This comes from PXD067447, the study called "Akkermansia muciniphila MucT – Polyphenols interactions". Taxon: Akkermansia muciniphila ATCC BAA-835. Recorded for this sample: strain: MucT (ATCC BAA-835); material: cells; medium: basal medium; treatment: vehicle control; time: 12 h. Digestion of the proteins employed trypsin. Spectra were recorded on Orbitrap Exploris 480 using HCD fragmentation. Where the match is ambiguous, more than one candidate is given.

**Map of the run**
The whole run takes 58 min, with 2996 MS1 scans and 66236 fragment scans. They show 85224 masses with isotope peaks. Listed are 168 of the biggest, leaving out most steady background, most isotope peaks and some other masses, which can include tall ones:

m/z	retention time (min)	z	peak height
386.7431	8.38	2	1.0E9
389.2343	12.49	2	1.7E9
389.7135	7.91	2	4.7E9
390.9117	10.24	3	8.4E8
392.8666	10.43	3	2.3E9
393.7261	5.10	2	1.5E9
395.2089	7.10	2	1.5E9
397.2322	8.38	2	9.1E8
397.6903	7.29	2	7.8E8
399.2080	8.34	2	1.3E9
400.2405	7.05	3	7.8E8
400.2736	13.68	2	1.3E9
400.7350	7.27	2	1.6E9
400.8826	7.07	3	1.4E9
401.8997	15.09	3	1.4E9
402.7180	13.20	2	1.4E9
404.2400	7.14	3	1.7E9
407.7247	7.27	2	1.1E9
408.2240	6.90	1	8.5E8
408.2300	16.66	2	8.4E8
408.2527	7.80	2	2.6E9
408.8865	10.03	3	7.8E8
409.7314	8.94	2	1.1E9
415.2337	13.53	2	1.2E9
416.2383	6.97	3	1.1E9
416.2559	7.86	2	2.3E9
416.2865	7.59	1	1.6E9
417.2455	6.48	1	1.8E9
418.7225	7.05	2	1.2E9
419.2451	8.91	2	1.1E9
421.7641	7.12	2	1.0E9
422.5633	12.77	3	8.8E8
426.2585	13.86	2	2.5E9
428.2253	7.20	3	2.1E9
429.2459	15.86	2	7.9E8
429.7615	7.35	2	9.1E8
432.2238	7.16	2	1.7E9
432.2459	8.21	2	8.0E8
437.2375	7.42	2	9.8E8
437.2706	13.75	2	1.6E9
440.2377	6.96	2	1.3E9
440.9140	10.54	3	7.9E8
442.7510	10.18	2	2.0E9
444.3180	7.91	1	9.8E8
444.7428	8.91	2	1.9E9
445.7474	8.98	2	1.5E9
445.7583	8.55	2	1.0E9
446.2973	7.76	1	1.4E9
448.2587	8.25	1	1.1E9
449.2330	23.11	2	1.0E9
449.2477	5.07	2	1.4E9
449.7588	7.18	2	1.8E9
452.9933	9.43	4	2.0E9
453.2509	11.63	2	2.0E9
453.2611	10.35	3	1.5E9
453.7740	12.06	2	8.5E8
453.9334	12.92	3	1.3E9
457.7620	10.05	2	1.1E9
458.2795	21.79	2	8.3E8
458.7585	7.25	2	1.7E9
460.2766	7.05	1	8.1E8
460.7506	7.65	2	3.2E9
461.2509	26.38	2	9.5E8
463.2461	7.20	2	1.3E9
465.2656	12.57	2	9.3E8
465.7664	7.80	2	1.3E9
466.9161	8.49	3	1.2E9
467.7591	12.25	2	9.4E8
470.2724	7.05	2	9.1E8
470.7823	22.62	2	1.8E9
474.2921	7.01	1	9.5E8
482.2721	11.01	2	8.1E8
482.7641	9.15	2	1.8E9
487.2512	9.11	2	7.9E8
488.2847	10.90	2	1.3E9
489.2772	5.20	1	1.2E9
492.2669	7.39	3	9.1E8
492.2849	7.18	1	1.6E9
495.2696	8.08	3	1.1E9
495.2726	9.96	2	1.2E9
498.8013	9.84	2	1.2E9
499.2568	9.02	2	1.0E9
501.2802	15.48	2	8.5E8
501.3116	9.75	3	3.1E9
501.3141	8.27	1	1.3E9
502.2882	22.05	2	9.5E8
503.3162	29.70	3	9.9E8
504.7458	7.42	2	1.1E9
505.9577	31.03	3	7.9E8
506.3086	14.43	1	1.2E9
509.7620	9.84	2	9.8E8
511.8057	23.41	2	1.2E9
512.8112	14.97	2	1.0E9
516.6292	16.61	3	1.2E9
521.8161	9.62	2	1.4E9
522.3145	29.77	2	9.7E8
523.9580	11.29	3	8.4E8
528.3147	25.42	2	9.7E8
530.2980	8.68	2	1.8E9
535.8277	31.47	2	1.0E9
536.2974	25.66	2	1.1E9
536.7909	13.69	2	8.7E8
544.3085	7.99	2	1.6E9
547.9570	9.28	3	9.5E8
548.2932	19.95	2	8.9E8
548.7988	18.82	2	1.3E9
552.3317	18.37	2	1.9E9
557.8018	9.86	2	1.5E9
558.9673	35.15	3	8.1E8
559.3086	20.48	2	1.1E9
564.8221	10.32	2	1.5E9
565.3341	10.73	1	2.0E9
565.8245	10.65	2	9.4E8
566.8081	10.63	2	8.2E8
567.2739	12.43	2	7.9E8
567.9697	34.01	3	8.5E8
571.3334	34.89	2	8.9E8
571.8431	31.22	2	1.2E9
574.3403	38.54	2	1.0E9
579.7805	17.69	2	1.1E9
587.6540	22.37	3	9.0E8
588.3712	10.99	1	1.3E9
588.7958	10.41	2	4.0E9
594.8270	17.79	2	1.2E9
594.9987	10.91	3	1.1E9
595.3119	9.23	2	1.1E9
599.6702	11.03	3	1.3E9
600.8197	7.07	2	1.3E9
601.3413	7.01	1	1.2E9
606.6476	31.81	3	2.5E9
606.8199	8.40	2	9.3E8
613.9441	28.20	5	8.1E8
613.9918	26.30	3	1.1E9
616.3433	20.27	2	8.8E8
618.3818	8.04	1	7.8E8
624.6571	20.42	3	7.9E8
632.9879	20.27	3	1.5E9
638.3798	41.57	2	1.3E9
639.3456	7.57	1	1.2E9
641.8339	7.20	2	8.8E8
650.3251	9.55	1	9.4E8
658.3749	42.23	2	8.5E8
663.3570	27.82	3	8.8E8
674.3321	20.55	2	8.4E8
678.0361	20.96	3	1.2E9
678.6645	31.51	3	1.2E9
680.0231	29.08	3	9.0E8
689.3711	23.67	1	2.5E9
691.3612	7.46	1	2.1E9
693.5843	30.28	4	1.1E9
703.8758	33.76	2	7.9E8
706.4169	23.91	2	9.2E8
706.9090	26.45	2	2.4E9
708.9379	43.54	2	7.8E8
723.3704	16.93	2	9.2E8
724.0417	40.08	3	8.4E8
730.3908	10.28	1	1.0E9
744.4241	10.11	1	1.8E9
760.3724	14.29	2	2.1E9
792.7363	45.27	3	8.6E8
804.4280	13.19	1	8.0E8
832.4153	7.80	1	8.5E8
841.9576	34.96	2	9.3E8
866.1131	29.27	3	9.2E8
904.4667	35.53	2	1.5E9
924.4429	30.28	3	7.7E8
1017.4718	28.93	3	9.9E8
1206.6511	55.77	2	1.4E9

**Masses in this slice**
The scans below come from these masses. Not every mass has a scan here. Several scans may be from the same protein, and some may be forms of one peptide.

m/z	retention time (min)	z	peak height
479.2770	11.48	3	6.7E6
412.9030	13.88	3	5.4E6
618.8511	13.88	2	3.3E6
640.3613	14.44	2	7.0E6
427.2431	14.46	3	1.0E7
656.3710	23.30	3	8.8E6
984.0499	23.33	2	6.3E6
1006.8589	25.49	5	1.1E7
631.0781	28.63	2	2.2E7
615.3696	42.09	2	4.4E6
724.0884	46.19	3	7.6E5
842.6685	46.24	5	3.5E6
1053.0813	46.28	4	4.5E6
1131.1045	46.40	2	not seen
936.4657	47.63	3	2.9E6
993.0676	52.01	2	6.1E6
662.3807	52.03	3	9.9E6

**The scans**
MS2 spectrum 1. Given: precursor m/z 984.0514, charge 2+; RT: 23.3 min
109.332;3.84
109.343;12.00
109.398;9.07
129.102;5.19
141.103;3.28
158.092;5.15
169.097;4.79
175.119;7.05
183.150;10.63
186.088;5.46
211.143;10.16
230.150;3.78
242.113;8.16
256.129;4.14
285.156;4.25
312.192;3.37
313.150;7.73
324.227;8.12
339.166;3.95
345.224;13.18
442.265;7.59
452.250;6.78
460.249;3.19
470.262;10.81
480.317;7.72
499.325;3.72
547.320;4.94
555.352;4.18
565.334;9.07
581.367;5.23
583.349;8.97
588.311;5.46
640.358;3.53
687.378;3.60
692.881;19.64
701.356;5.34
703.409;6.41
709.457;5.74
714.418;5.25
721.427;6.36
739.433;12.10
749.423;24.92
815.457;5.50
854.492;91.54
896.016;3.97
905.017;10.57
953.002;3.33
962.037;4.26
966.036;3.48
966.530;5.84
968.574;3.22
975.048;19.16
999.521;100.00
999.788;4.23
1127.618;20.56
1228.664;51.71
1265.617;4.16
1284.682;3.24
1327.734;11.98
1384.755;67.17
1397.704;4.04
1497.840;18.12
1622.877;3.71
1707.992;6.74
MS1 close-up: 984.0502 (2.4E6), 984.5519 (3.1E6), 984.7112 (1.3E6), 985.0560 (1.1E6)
Rank 1: GTTPIIGVTKPSQVQDAVR
Est. probability: 99%
Peak annotations: y(1)-NH3+ = 158.092; y(1)+ = 175.119; PI-CO internal = 183.150; PI internal = 211.143; TK internal = 230.150; b(3)-H2O+ = 242.113; TPI internal = 312.192; PSQ internal = 313.150; PII internal = 324.227; b(4)-H2O+ = 339.166; y(3)+ = 345.224; a(5)+ = 442.265; b(5)-H2O+ = 452.250; y(4)+ = 460.249; b(5)+ = 470.262; PIIGV internal = 480.317; a(6)+ = 555.352; b(6)-H2O+ = 565.334; PIIGVT internal = 581.367; b(6)+ = 583.349; y(5)+ = 588.311; y(6)+ = 687.378; y(13)++ = 692.881; b(8)-H2O+ = 721.427; b(8)+ = 739.433; y(14)++ = 749.423; y(16)++ = 854.492; y(17)-H2O++ = 896.016; y(17)++ = 905.017; b(10)+ = 968.574; precursor-H2O++ = 975.048; y(9)+ = 999.521; y(10)+ = 1127.618; y(11)+ = 1228.664; y(12)+ = 1327.734; y(13)+ = 1384.755; y(14)+ = 1497.840; b(16)+ = 1622.877

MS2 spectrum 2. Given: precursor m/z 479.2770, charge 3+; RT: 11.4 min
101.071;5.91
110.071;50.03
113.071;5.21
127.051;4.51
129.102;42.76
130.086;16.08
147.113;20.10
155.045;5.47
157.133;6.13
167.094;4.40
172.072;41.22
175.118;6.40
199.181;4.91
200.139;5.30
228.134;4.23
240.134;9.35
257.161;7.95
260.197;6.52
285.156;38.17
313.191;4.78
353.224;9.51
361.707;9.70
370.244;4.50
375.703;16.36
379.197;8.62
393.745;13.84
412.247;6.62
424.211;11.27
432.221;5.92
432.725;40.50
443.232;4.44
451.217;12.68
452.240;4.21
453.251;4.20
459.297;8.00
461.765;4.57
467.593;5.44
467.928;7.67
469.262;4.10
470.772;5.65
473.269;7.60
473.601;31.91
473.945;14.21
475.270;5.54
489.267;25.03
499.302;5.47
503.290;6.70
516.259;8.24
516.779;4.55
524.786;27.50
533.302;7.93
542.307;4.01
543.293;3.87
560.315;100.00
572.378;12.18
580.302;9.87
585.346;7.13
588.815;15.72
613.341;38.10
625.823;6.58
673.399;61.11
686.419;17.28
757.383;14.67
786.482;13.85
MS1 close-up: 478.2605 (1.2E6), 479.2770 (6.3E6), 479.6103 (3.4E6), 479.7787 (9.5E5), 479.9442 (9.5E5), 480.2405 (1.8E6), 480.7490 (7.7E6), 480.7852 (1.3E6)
Rank 1: RVGVSNHNLAQIK
Est. probability: 99%
Peak annotations: Imm-Q = 101.071; Imm-H = 110.071; y(1)-H2O+ = 129.102; y(1)-NH3+ = 130.086; y(1)+ = 147.113; y(2)+ = 260.197; y(3)-H2O+ = 370.244; b(7)++ = 375.703; y(7)++ = 412.247; b(8)-NH3++ = 424.211; b(8)++ = 432.725; y(4)+ = 459.297; y(8)++ = 469.262; precursor-H2O+++ = 473.269; precursor-NH3+++ = 473.601; b(9)++ = 489.267; b(5)+ = 499.302; b(10)++ = 524.786; y(5)+ = 572.378; b(11)-NH3++ = 580.302; a(6)+ = 585.346; b(11)++ = 588.815; b(6)+ = 613.341; y(6)+ = 686.419

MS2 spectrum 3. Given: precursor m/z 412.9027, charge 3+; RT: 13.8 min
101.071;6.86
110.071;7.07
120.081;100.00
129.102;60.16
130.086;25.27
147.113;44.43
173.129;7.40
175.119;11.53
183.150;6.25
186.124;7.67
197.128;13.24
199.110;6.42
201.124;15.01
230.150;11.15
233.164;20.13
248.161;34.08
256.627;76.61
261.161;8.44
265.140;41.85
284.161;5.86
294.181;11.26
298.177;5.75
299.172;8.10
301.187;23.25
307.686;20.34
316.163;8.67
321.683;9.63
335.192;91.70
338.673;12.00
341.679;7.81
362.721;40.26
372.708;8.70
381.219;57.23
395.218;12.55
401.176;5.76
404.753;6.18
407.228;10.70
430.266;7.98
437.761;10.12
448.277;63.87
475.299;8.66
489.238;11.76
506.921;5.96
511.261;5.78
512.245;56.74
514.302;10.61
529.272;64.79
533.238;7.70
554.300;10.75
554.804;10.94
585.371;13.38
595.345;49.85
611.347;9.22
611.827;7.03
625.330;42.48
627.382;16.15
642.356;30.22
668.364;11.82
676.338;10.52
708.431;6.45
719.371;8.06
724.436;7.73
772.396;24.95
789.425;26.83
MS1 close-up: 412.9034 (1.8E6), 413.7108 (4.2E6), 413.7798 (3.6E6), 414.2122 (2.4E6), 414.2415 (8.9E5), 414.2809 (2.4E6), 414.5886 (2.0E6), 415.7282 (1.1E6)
Rank 1: KREDIFISTK
Est. probability: 99%
Peak annotations: Imm-F = 120.081; y(1)-H2O+ = 129.102; y(1)-NH3+ = 130.086; y(1)+ = 147.113; IS-CO internal = 173.129; IS internal = 201.124; y(2)-H2O+ = 230.150; IF-CO internal = 233.164; y(2)+ = 248.161; b(4)-NH3++ = 256.627; IF internal = 261.161; b(4)++ = 265.140; y(5)++ = 298.177; b(5)++ = 321.683; y(3)+ = 335.192; b(6)++ = 395.218; RED internal = 401.176; precursor-NH3+++ = 407.228; y(4)-H2O+ = 430.266; y(4)+ = 448.277; b(4)-H2O+ = 511.261; b(4)-NH3+ = 512.245; b(4)+ = 529.272; y(9)++ = 554.804; y(5)+ = 595.345; b(5)-NH3+ = 625.330; b(5)+ = 642.356; y(6)+ = 708.431; b(6)-NH3+ = 772.396; b(6)+ = 789.425

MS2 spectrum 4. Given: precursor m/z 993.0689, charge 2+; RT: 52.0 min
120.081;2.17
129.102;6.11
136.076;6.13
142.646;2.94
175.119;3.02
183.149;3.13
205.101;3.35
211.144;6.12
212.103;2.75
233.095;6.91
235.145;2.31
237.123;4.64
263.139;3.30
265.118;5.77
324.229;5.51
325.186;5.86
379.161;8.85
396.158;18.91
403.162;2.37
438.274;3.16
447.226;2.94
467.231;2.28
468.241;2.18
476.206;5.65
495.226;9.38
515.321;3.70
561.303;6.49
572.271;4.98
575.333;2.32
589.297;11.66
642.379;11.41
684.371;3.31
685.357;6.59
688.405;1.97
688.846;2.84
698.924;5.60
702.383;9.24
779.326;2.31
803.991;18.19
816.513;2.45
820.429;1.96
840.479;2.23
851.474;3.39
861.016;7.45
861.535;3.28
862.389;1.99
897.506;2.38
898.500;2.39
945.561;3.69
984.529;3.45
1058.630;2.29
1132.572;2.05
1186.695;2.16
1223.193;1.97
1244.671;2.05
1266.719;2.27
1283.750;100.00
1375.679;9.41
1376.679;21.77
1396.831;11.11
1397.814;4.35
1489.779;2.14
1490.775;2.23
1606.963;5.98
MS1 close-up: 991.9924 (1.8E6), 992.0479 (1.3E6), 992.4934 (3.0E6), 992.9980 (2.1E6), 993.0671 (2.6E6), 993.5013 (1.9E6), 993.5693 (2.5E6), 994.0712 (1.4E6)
Rank 1: TYNPLLPQIEKLVAVMR
Est. probability: 99%
Peak annotations: Imm-Y = 136.076; y(1)+ = 175.119; PL-CO internal = 183.149; PL internal = 211.144; NP internal = 212.103; a(2)+ = 237.123; b(2)+ = 265.118; PLL internal = 324.229; NPL internal = 325.186; b(3)+ = 379.161; NPLL internal = 438.274; PQIE internal = 468.241; a(5)+ = 561.303; b(5)-NH3+ = 572.271; y(5)+ = 575.333; b(5)+ = 589.297; y(11)++ = 642.379; b(6)-H2O+ = 684.371; b(6)-NH3+ = 685.357; y(12)++ = 698.924; b(6)+ = 702.383; y(14)++ = 803.991; y(7)+ = 816.513; b(15)++ = 840.479; y(15)++ = 861.016; b(16)-NH3++ = 897.506; y(8)+ = 945.561; y(9)+ = 1058.630; y(10)+ = 1186.695; y(11)-NH3+ = 1266.719; y(11)+ = 1283.750; y(12)+ = 1396.831; y(14)+ = 1606.963
Apparently also in the isolation window: TMYVIPFCMGPLDSPLAK (2+, m/z 991.99): b(2)+ = 233.095; b(3)+ = 396.158; b(4)+ = 495.226; y(5)+ = 515.321; y(13)+ = 1375.679

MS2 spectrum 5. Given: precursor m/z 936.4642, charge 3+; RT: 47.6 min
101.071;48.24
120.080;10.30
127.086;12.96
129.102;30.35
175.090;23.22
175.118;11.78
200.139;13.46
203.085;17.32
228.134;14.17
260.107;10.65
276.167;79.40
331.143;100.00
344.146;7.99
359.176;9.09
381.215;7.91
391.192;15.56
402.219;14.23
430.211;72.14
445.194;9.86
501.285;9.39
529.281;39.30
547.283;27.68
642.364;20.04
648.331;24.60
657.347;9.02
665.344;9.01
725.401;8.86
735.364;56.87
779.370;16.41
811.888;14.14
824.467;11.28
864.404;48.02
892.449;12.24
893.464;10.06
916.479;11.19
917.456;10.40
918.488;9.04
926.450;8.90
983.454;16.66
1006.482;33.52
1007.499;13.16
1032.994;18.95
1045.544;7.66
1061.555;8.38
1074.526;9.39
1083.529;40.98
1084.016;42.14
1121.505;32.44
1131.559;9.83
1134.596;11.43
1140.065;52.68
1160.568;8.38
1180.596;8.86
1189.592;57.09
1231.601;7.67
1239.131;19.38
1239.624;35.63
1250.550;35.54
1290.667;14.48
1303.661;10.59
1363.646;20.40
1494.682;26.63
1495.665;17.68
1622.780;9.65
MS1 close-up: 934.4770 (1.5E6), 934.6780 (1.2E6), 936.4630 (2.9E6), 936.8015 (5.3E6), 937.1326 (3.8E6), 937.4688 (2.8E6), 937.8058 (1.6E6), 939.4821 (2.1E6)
Rank 1: AMQVVLTVDEVKMLEDAAESTGVDTR
Est. probability: 99%
Peak annotations: Imm-Q = 101.071; a(2)+ = 175.090; y(1)+ = 175.118; QV-CO internal = 200.139; b(2)+ = 203.085; QV internal = 228.134; MQ internal = 260.107; y(2)+ = 276.167; b(3)+ = 331.143; VDE internal = 344.146; y(7)-H2O++ = 359.176; y(3)+ = 391.192; a(4)+ = 402.219; b(4)+ = 430.211; TVDE internal = 445.194; a(5)+ = 501.285; b(5)+ = 529.281; y(5)+ = 547.283; b(6)+ = 642.364; y(6)+ = 648.331; b(7)-H2O+ = 725.401; y(7)+ = 735.364; y(15)++ = 811.888; b(8)-H2O+ = 824.467; y(8)+ = 864.404; b(16)-H2O++ = 892.449; y(18)++ = 983.454; y(10)+ = 1006.482; y(19)++ = 1032.994; y(11)+ = 1121.505; y(21)++ = 1140.065; y(22)-H2O++ = 1180.596; y(22)++ = 1189.592; y(23)++ = 1239.131; y(23)++ iso1 = 1239.624; y(12)+ = 1250.550; y(13)+ = 1363.646; y(14)+ = 1494.682; y(15)+ = 1622.780

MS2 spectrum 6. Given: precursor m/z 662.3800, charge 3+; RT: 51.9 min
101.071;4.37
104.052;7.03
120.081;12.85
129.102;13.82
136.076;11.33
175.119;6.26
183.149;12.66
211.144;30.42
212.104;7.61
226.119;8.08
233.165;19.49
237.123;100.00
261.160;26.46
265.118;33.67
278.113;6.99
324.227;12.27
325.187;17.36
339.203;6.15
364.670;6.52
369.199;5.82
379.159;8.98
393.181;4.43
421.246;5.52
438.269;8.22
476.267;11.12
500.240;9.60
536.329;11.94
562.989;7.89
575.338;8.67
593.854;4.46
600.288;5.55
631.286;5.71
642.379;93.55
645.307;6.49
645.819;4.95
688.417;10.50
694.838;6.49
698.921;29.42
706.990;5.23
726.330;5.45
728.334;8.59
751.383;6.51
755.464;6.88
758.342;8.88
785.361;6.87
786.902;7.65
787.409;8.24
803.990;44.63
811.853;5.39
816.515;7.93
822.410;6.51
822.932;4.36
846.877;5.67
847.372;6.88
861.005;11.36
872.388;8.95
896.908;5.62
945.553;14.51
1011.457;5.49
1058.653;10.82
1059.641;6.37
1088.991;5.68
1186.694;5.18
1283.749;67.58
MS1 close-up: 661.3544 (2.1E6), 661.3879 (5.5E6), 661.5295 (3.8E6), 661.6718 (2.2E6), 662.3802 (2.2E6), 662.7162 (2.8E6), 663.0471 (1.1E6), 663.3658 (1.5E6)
The same neutral mass as scan 4, at another charge and at about the same time. Recurring here: scan 4's y(8)+, y(9)+, y(10)+, y(11)+, y(11)++, y(12)++, y(14)++ and y(15)++.
Rank 1: TYNPLLPQIEKLVAVMR
Est. probability: 99%
Peak annotations: Imm-Q = 101.071; Imm-M = 104.052; Imm-Y = 136.076; y(1)+ = 175.119; PL-CO internal = 183.149; PL internal = 211.144; NP internal = 212.104; PQ internal = 226.119; a(2)+ = 237.123; b(2)+ = 265.118; YN internal = 278.113; PLL internal = 324.227; NPL internal = 325.187; LPQ internal = 339.203; b(3)+ = 379.159; NPLL internal = 438.269; y(4)+ = 476.267; y(14)+++ = 536.329; y(5)+ = 575.338; y(10)++ = 593.854; y(11)++ = 642.379; y(6)+ = 688.417; y(12)++ = 698.921; y(13)++ = 755.464; y(14)++ = 803.990; y(7)+ = 816.515; y(15)++ = 861.005; y(8)+ = 945.553; y(9)+ = 1058.653; y(10)+ = 1186.694; y(11)+ = 1283.749

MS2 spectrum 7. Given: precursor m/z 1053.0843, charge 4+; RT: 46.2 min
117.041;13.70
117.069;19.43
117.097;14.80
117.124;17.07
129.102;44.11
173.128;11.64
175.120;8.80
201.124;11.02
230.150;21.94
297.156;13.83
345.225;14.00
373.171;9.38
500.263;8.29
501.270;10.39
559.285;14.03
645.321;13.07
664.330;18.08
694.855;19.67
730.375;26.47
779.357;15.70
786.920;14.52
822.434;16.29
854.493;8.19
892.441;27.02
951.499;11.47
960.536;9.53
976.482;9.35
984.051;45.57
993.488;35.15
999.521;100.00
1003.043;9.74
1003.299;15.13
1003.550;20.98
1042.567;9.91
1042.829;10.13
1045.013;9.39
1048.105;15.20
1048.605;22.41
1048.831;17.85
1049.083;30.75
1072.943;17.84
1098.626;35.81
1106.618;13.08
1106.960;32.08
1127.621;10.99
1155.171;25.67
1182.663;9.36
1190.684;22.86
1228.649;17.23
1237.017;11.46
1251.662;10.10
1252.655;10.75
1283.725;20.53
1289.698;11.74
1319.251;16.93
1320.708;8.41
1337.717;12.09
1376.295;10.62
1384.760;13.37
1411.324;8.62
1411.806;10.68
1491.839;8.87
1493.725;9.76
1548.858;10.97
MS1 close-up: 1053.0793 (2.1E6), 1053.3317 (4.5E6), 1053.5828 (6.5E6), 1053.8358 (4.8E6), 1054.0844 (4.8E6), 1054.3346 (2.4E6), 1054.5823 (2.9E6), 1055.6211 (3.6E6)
Against scan 1, this peptide measures about 2242.22 Da heavier. Recurring here: scan 1's y(1)+, y(3)+, y(9)+, y(10)+, y(11)+, y(13)+ and y(16)++.
Rank 1: TVGDKYDITPAQVALAWAITKGTTPIIGVTKPSQVQDAVR
Est. probability: 99%
Peak annotations: a(2)+ = 173.128; y(1)+ = 175.120; b(2)+ = 201.124; a(3)+ = 230.150; PAQ internal = 297.156; y(3)+ = 345.225; b(4)+ = 373.171; y(9)++ = 500.263; b(5)+ = 501.270; b(12)++ = 645.321; b(6)+ = 664.330; b(13)++ = 694.855; b(14)++ = 730.375; b(7)+ = 779.357; b(15)++ = 786.920; b(16)++ = 822.434; y(16)++ = 854.493; b(8)+ = 892.441; y(19)++ = 984.051; b(9)+ = 993.488; y(9)+ = 999.521; y(20)++ = 1048.105; y(20)++ iso1 = 1048.605; precursor-NH3++++ = 1048.831; precursor-NH3++++ iso1 = 1049.083; y(31)+++ = 1072.943; y(21)++ = 1098.626; y(32)+++ = 1106.618; y(32)+++ iso1 = 1106.960; y(10)+ = 1127.621; y(22)++ = 1155.171; y(34)+++ = 1182.663; y(23)++ = 1190.684; y(11)+ = 1228.649; y(35)+++ = 1237.017; b(24)++ = 1251.662; y(24)++ = 1283.725; y(25)++ = 1319.251; y(13)+ = 1384.760; y(27)++ = 1411.324

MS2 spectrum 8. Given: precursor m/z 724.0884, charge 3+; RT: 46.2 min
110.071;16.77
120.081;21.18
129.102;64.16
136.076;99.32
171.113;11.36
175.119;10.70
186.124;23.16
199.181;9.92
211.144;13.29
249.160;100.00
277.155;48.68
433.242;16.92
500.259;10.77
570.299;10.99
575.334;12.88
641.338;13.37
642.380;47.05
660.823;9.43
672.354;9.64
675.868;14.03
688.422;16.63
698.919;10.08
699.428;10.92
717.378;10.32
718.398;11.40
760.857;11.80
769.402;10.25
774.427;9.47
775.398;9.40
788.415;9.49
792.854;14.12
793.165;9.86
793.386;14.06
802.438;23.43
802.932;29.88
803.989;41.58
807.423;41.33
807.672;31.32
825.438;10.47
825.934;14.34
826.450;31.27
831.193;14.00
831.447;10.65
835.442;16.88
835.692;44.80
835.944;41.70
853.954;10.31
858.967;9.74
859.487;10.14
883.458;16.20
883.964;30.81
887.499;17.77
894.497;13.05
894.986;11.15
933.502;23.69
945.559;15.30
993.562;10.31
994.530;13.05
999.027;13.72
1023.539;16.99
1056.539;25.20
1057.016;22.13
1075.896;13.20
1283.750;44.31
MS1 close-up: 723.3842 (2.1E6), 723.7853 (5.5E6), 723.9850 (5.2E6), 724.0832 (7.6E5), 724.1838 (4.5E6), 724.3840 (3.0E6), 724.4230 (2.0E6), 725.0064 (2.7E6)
Against scan 4, this peptide measures about 185.12 Da heavier. The peaks in common include scan 4's y(1)+, y(5)+, y(8)+, y(11)+, y(11)++, y(12)++ and y(14)++. Shifted by that mass: that scan's b(6)+ to 887.499 (b(8)+ here).
Rank 1: GKTYNPLLPQIEKLVAVMR
Est. probability: 90%
Peak annotations: Imm-Y = 136.076; y(1)+ = 175.119; b(2)+ = 186.124; y(5)+ = 575.334; y(11)++ = 642.380; y(6)+ = 688.422; y(12)++ = 698.919; y(14)++ = 803.989; b(8)+ = 887.499; y(8)+ = 945.559; y(11)+ = 1283.750

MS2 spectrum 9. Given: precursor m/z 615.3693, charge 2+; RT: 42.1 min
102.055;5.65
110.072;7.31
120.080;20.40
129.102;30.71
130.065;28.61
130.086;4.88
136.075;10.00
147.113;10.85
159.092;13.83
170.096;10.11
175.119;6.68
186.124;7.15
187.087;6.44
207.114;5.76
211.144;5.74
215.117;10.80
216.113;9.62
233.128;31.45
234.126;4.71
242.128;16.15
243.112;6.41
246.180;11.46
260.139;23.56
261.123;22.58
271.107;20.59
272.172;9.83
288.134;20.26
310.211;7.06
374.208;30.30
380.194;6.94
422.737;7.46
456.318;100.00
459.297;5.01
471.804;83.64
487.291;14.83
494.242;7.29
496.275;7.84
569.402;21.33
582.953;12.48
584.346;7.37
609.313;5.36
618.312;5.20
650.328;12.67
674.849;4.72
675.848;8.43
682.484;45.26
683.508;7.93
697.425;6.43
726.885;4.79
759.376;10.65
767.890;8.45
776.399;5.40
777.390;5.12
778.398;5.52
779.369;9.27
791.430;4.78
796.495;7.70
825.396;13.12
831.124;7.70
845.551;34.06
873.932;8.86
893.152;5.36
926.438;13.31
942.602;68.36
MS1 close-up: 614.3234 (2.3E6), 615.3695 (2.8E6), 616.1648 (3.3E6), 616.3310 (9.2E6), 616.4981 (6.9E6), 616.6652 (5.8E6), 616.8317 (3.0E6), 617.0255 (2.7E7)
Rank 1: WTPYLIPLVK
Est. probability: 99%
Peak annotations: y(1)-H2O+ = 129.102; y(1)-NH3+ = 130.086; Imm-Y = 136.075; y(1)+ = 147.113; Imm-W = 159.092; IP internal = 211.144; PY-CO internal = 233.128; y(2)+ = 246.180; a(2)+ = 260.139; PY internal = 261.123; b(2)+ = 288.134; PLV internal = 310.211; PYL internal = 374.208; y(4)+ = 456.318; y(8)++ = 471.804; PYLI internal = 487.291; y(5)+ = 569.402; PYLIP internal = 584.346; y(6)+ = 682.484; PYLIPL internal = 697.425; y(7)+ = 845.551; y(8)+ = 942.602

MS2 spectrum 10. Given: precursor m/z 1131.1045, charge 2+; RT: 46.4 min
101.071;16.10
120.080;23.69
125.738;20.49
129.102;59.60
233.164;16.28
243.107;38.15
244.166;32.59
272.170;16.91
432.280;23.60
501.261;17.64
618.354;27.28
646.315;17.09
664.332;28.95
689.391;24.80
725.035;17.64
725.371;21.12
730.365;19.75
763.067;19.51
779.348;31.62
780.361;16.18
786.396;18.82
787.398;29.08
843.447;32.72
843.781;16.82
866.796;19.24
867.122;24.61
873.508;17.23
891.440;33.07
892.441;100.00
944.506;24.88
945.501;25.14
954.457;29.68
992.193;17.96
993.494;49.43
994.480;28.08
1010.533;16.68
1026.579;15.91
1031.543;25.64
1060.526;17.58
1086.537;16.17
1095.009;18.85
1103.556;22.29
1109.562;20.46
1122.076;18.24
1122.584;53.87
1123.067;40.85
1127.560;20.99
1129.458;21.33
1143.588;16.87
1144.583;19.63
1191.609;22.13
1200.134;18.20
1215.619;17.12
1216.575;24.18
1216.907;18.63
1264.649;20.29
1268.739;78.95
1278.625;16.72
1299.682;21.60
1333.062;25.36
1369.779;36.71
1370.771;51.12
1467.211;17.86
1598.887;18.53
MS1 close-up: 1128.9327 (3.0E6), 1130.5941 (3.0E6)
Relative to scan 7, the neutral mass is about 1948.11 Da lighter. Recurring here: scan 7's b(5)+, b(6)+, b(7)+, b(8)+, b(9)+ and b(14)++.
Rank 1: TVGDKYDITPAQVALAWAITK
Est. probability: 90%
Peak annotations: Imm-Q = 101.071; y(1)-H2O+ = 129.102; y(4)+ = 432.280; b(5)+ = 501.261; y(5)+ = 618.354; b(6)-H2O+ = 646.315; b(6)+ = 664.332; y(6)+ = 689.391; b(14)++ = 730.365; b(7)+ = 779.348; y(8)+ = 873.508; b(8)+ = 892.441; b(9)+ = 993.494; precursor-NH3++ = 1122.584; b(11)-H2O+ = 1143.588; b(11)-H2O+ iso1 = 1144.583; y(12)+ = 1268.739; y(13)+ = 1369.779; y(13)+ iso1 = 1370.771

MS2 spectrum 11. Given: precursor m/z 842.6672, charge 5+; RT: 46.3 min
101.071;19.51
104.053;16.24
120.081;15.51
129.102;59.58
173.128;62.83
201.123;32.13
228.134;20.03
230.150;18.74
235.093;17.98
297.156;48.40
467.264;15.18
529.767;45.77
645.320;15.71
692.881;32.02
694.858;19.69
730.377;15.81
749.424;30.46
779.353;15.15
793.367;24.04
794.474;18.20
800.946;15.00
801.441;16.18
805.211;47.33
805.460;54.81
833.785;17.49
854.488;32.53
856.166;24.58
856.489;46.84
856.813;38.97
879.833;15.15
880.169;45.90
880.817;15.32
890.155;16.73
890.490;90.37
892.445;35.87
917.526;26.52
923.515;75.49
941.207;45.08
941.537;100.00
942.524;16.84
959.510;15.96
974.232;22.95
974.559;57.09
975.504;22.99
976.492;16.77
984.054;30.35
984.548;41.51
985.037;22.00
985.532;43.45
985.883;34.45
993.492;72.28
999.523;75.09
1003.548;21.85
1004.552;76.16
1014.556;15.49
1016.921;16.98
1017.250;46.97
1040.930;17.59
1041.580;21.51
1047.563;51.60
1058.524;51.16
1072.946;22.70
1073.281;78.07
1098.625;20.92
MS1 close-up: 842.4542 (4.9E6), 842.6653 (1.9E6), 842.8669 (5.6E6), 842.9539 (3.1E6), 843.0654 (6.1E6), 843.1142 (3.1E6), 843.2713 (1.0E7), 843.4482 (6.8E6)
The same neutral mass as scan 7, in a different charge state and at about the same time. Shared peaks include that scan's b(12)++, b(13)++, b(14)++, y(9)+, y(16)++, y(19)++, y(21)++ and y(31)+++.
Rank 1: TVGDKYDITPAQVALAWAITKGTTPIIGVTKPSQVQDAVR
Est. probability: 90%
Peak annotations: Imm-Q = 101.071; a(2)+ = 173.128; b(2)+ = 201.123; a(3)+ = 230.150; PAQ internal = 297.156; PAQVA internal = 467.264; b(12)++ = 645.320; y(13)++ = 692.881; b(13)++ = 694.858; b(14)++ = 730.377; y(14)++ = 749.424; b(7)+ = 779.353; y(16)++ = 854.488; y(25)+++ = 879.833; y(25)+++ iso1 = 880.169; b(8)+ = 892.445; y(26)+++ = 917.526; y(27)+++ = 941.207; y(27)+++ iso1 = 941.537; b(27)+++ = 942.524; y(28)+++ = 974.232; y(28)+++ iso1 = 974.559; y(19)++ = 984.054; y(19)++ iso1 = 984.548; b(9)+ = 993.492; y(9)+ = 999.523; y(29)+++ = 1016.921; y(29)+++ iso1 = 1017.250; y(31)+++ = 1072.946; y(31)+++ iso1 = 1073.281; y(21)++ = 1098.625

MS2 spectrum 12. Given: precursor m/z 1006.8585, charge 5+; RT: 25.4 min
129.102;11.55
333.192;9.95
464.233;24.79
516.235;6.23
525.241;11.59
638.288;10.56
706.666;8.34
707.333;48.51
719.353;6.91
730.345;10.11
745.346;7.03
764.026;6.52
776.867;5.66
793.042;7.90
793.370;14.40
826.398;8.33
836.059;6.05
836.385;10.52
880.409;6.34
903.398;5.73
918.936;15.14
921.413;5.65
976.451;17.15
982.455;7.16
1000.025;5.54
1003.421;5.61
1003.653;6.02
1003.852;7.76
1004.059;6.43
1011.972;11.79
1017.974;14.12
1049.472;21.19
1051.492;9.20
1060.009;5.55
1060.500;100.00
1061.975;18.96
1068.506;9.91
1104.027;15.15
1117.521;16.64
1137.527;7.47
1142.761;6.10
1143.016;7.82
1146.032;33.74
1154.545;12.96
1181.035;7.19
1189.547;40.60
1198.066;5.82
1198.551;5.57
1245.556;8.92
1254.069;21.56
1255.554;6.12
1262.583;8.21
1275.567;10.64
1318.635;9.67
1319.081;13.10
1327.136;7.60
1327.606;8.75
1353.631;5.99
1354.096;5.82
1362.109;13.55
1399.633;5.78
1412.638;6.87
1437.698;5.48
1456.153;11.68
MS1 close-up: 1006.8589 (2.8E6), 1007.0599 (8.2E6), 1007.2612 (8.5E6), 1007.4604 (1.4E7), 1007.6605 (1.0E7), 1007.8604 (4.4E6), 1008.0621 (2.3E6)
Rank 1: unknown

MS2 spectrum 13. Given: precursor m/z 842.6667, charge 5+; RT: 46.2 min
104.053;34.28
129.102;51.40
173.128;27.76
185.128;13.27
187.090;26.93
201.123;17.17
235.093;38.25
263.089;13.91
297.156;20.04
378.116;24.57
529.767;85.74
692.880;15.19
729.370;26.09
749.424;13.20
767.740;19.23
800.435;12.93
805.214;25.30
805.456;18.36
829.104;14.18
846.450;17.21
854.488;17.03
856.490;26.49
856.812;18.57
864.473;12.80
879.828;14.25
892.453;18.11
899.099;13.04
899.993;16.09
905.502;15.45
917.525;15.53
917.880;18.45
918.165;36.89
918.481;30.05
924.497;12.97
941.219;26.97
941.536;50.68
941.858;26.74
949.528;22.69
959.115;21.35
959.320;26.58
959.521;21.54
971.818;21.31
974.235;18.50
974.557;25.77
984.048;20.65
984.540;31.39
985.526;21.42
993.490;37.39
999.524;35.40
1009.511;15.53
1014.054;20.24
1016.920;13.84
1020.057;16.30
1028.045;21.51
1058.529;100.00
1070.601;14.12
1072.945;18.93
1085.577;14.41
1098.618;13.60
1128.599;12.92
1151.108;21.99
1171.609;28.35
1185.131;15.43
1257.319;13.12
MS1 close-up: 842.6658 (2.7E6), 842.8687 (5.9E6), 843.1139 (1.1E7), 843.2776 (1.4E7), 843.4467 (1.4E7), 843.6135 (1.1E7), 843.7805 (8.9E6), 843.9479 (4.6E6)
The same precursor as scan 11 and at about the same time. The peaks in common include that scan's y(19)++, y(21)++, y(25)+++, y(26)+++, y(27)+++, y(28)+++, y(29)+++ and y(31)+++.
Rank 1: TVGDKYDITPAQVALAWAITKGTTPIIGVTKPSQVQDAVR
Est. probability: 90%
Peak annotations: a(2)+ = 173.128; b(2)+ = 201.123; PAQ internal = 297.156; y(13)++ = 692.880; y(14)++ = 749.424; y(16)++ = 854.488; y(25)+++ = 879.828; b(8)+ = 892.453; y(26)+++ = 917.525; y(27)+++ = 941.219; y(28)+++ = 974.235; y(19)++ = 984.048; b(9)+ = 993.490; y(9)+ = 999.524; y(29)+++ = 1016.920; y(31)+++ = 1072.945; y(21)++ = 1098.618

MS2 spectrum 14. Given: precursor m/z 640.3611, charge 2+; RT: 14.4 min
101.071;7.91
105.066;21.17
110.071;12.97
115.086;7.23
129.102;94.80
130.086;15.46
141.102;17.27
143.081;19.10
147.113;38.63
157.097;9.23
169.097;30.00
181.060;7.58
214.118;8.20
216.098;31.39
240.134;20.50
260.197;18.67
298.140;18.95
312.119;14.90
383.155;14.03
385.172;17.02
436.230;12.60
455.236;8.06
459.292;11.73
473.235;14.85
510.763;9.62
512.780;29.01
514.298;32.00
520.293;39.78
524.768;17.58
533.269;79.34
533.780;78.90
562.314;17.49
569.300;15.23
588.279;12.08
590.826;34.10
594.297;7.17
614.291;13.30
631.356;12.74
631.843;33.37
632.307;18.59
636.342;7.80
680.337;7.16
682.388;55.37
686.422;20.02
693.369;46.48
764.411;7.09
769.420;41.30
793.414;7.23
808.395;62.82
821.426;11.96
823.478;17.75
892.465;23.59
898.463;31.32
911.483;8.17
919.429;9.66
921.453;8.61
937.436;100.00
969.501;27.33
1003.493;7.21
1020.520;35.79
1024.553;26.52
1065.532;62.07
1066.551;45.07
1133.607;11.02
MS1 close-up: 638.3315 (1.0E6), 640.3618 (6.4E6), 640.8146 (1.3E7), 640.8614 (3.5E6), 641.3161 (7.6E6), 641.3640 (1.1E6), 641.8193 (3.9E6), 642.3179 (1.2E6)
Compared with scan 2, the neutral mass is about 156.10 Da lighter. Shared peaks include scan 2's y(1)+, y(2)+, y(4)+ and y(6)+. Moved by the same mass, divided by the ion's charge: that scan's b(11)++ to 510.763 (b(10)++ here).
Rank 1: VGVSNHNLAQIK
Est. probability: 99%
Peak annotations: Imm-Q = 101.071; Imm-H = 110.071; a(2)+ = 129.102; y(1)-NH3+ = 130.086; y(1)+ = 147.113; b(2)+ = 157.097; y(2)+ = 260.197; y(4)+ = 459.292; b(10)++ = 510.763; y(9)++ = 512.780; y(10)++ = 562.314; y(11)++ = 590.826; b(6)+ = 594.297; precursor-H2O++ = 631.356; precursor-NH3++ = 631.843; y(6)+ = 686.422; b(8)+ = 821.426; y(7)+ = 823.478; b(9)+ = 892.465; b(10)-NH3+ = 1003.493; b(10)+ = 1020.520; y(9)+ = 1024.553; b(11)+ = 1133.607
Apparently also in the isolation window: SQKEDGSIFNR (2+, m/z 640.81): b(2)+ = 216.098; y(3)+ = 436.230; b(4)+ = 473.235; y(5)+ = 636.342; y(6)+ = 693.369; y(7)+ = 808.395; y(8)+ = 937.436; y(9)+ = 1065.532

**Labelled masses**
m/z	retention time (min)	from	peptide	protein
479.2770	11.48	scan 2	RVGVSNHNLAQIK	Aldo/keto reductase (B2UN14)
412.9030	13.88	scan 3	KREDIFISTK	Aldo/keto reductase (B2UN14)
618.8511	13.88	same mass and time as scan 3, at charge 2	KREDIFISTK	Aldo/keto reductase (B2UN14)
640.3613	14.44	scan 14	VGVSNHNLAQIK	Aldo/keto reductase (B2UN14)
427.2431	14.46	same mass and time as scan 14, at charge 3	VGVSNHNLAQIK	Aldo/keto reductase (B2UN14)
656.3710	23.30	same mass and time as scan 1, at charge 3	GTTPIIGVTKPSQVQDAVR	Aldo/keto reductase (B2UN14)
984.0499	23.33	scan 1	GTTPIIGVTKPSQVQDAVR	Aldo/keto reductase (B2UN14)
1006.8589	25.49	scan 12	unknown	-
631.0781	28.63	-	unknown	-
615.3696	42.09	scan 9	WTPYLIPLVK	Aldo/keto reductase (B2UN14)
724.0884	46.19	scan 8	GKTYNPLLPQIEKLVAVMR	Aldo/keto reductase (B2UN14)
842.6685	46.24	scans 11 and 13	TVGDKYDITPAQVALAWAITKGTTPIIGVTKPSQVQDAVR	Aldo/keto reductase (B2UN14)
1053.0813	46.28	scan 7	TVGDKYDITPAQVALAWAITKGTTPIIGVTKPSQVQDAVR	Aldo/keto reductase (B2UN14)
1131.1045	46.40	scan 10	TVGDKYDITPAQVALAWAITK	Aldo/keto reductase (B2UN14)
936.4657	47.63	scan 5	AMQVVLTVDEVKMLEDAAESTGVDTR	Aldo/keto reductase (B2UN14)
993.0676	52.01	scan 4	TYNPLLPQIEKLVAVMR	Aldo/keto reductase (B2UN14)
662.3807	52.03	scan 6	TYNPLLPQIEKLVAVMR	Aldo/keto reductase (B2UN14)

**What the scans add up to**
- Scans 1, 2, 3, 4, 5, 6, 7, 8, 9, 10, 11, 13 and 14: 10 peptides of Aldo/keto reductase (Amuc_1807, B2UN14). These scans cover residues 72-81, 124-133, 139-151 and 222-306 of its 314 residues.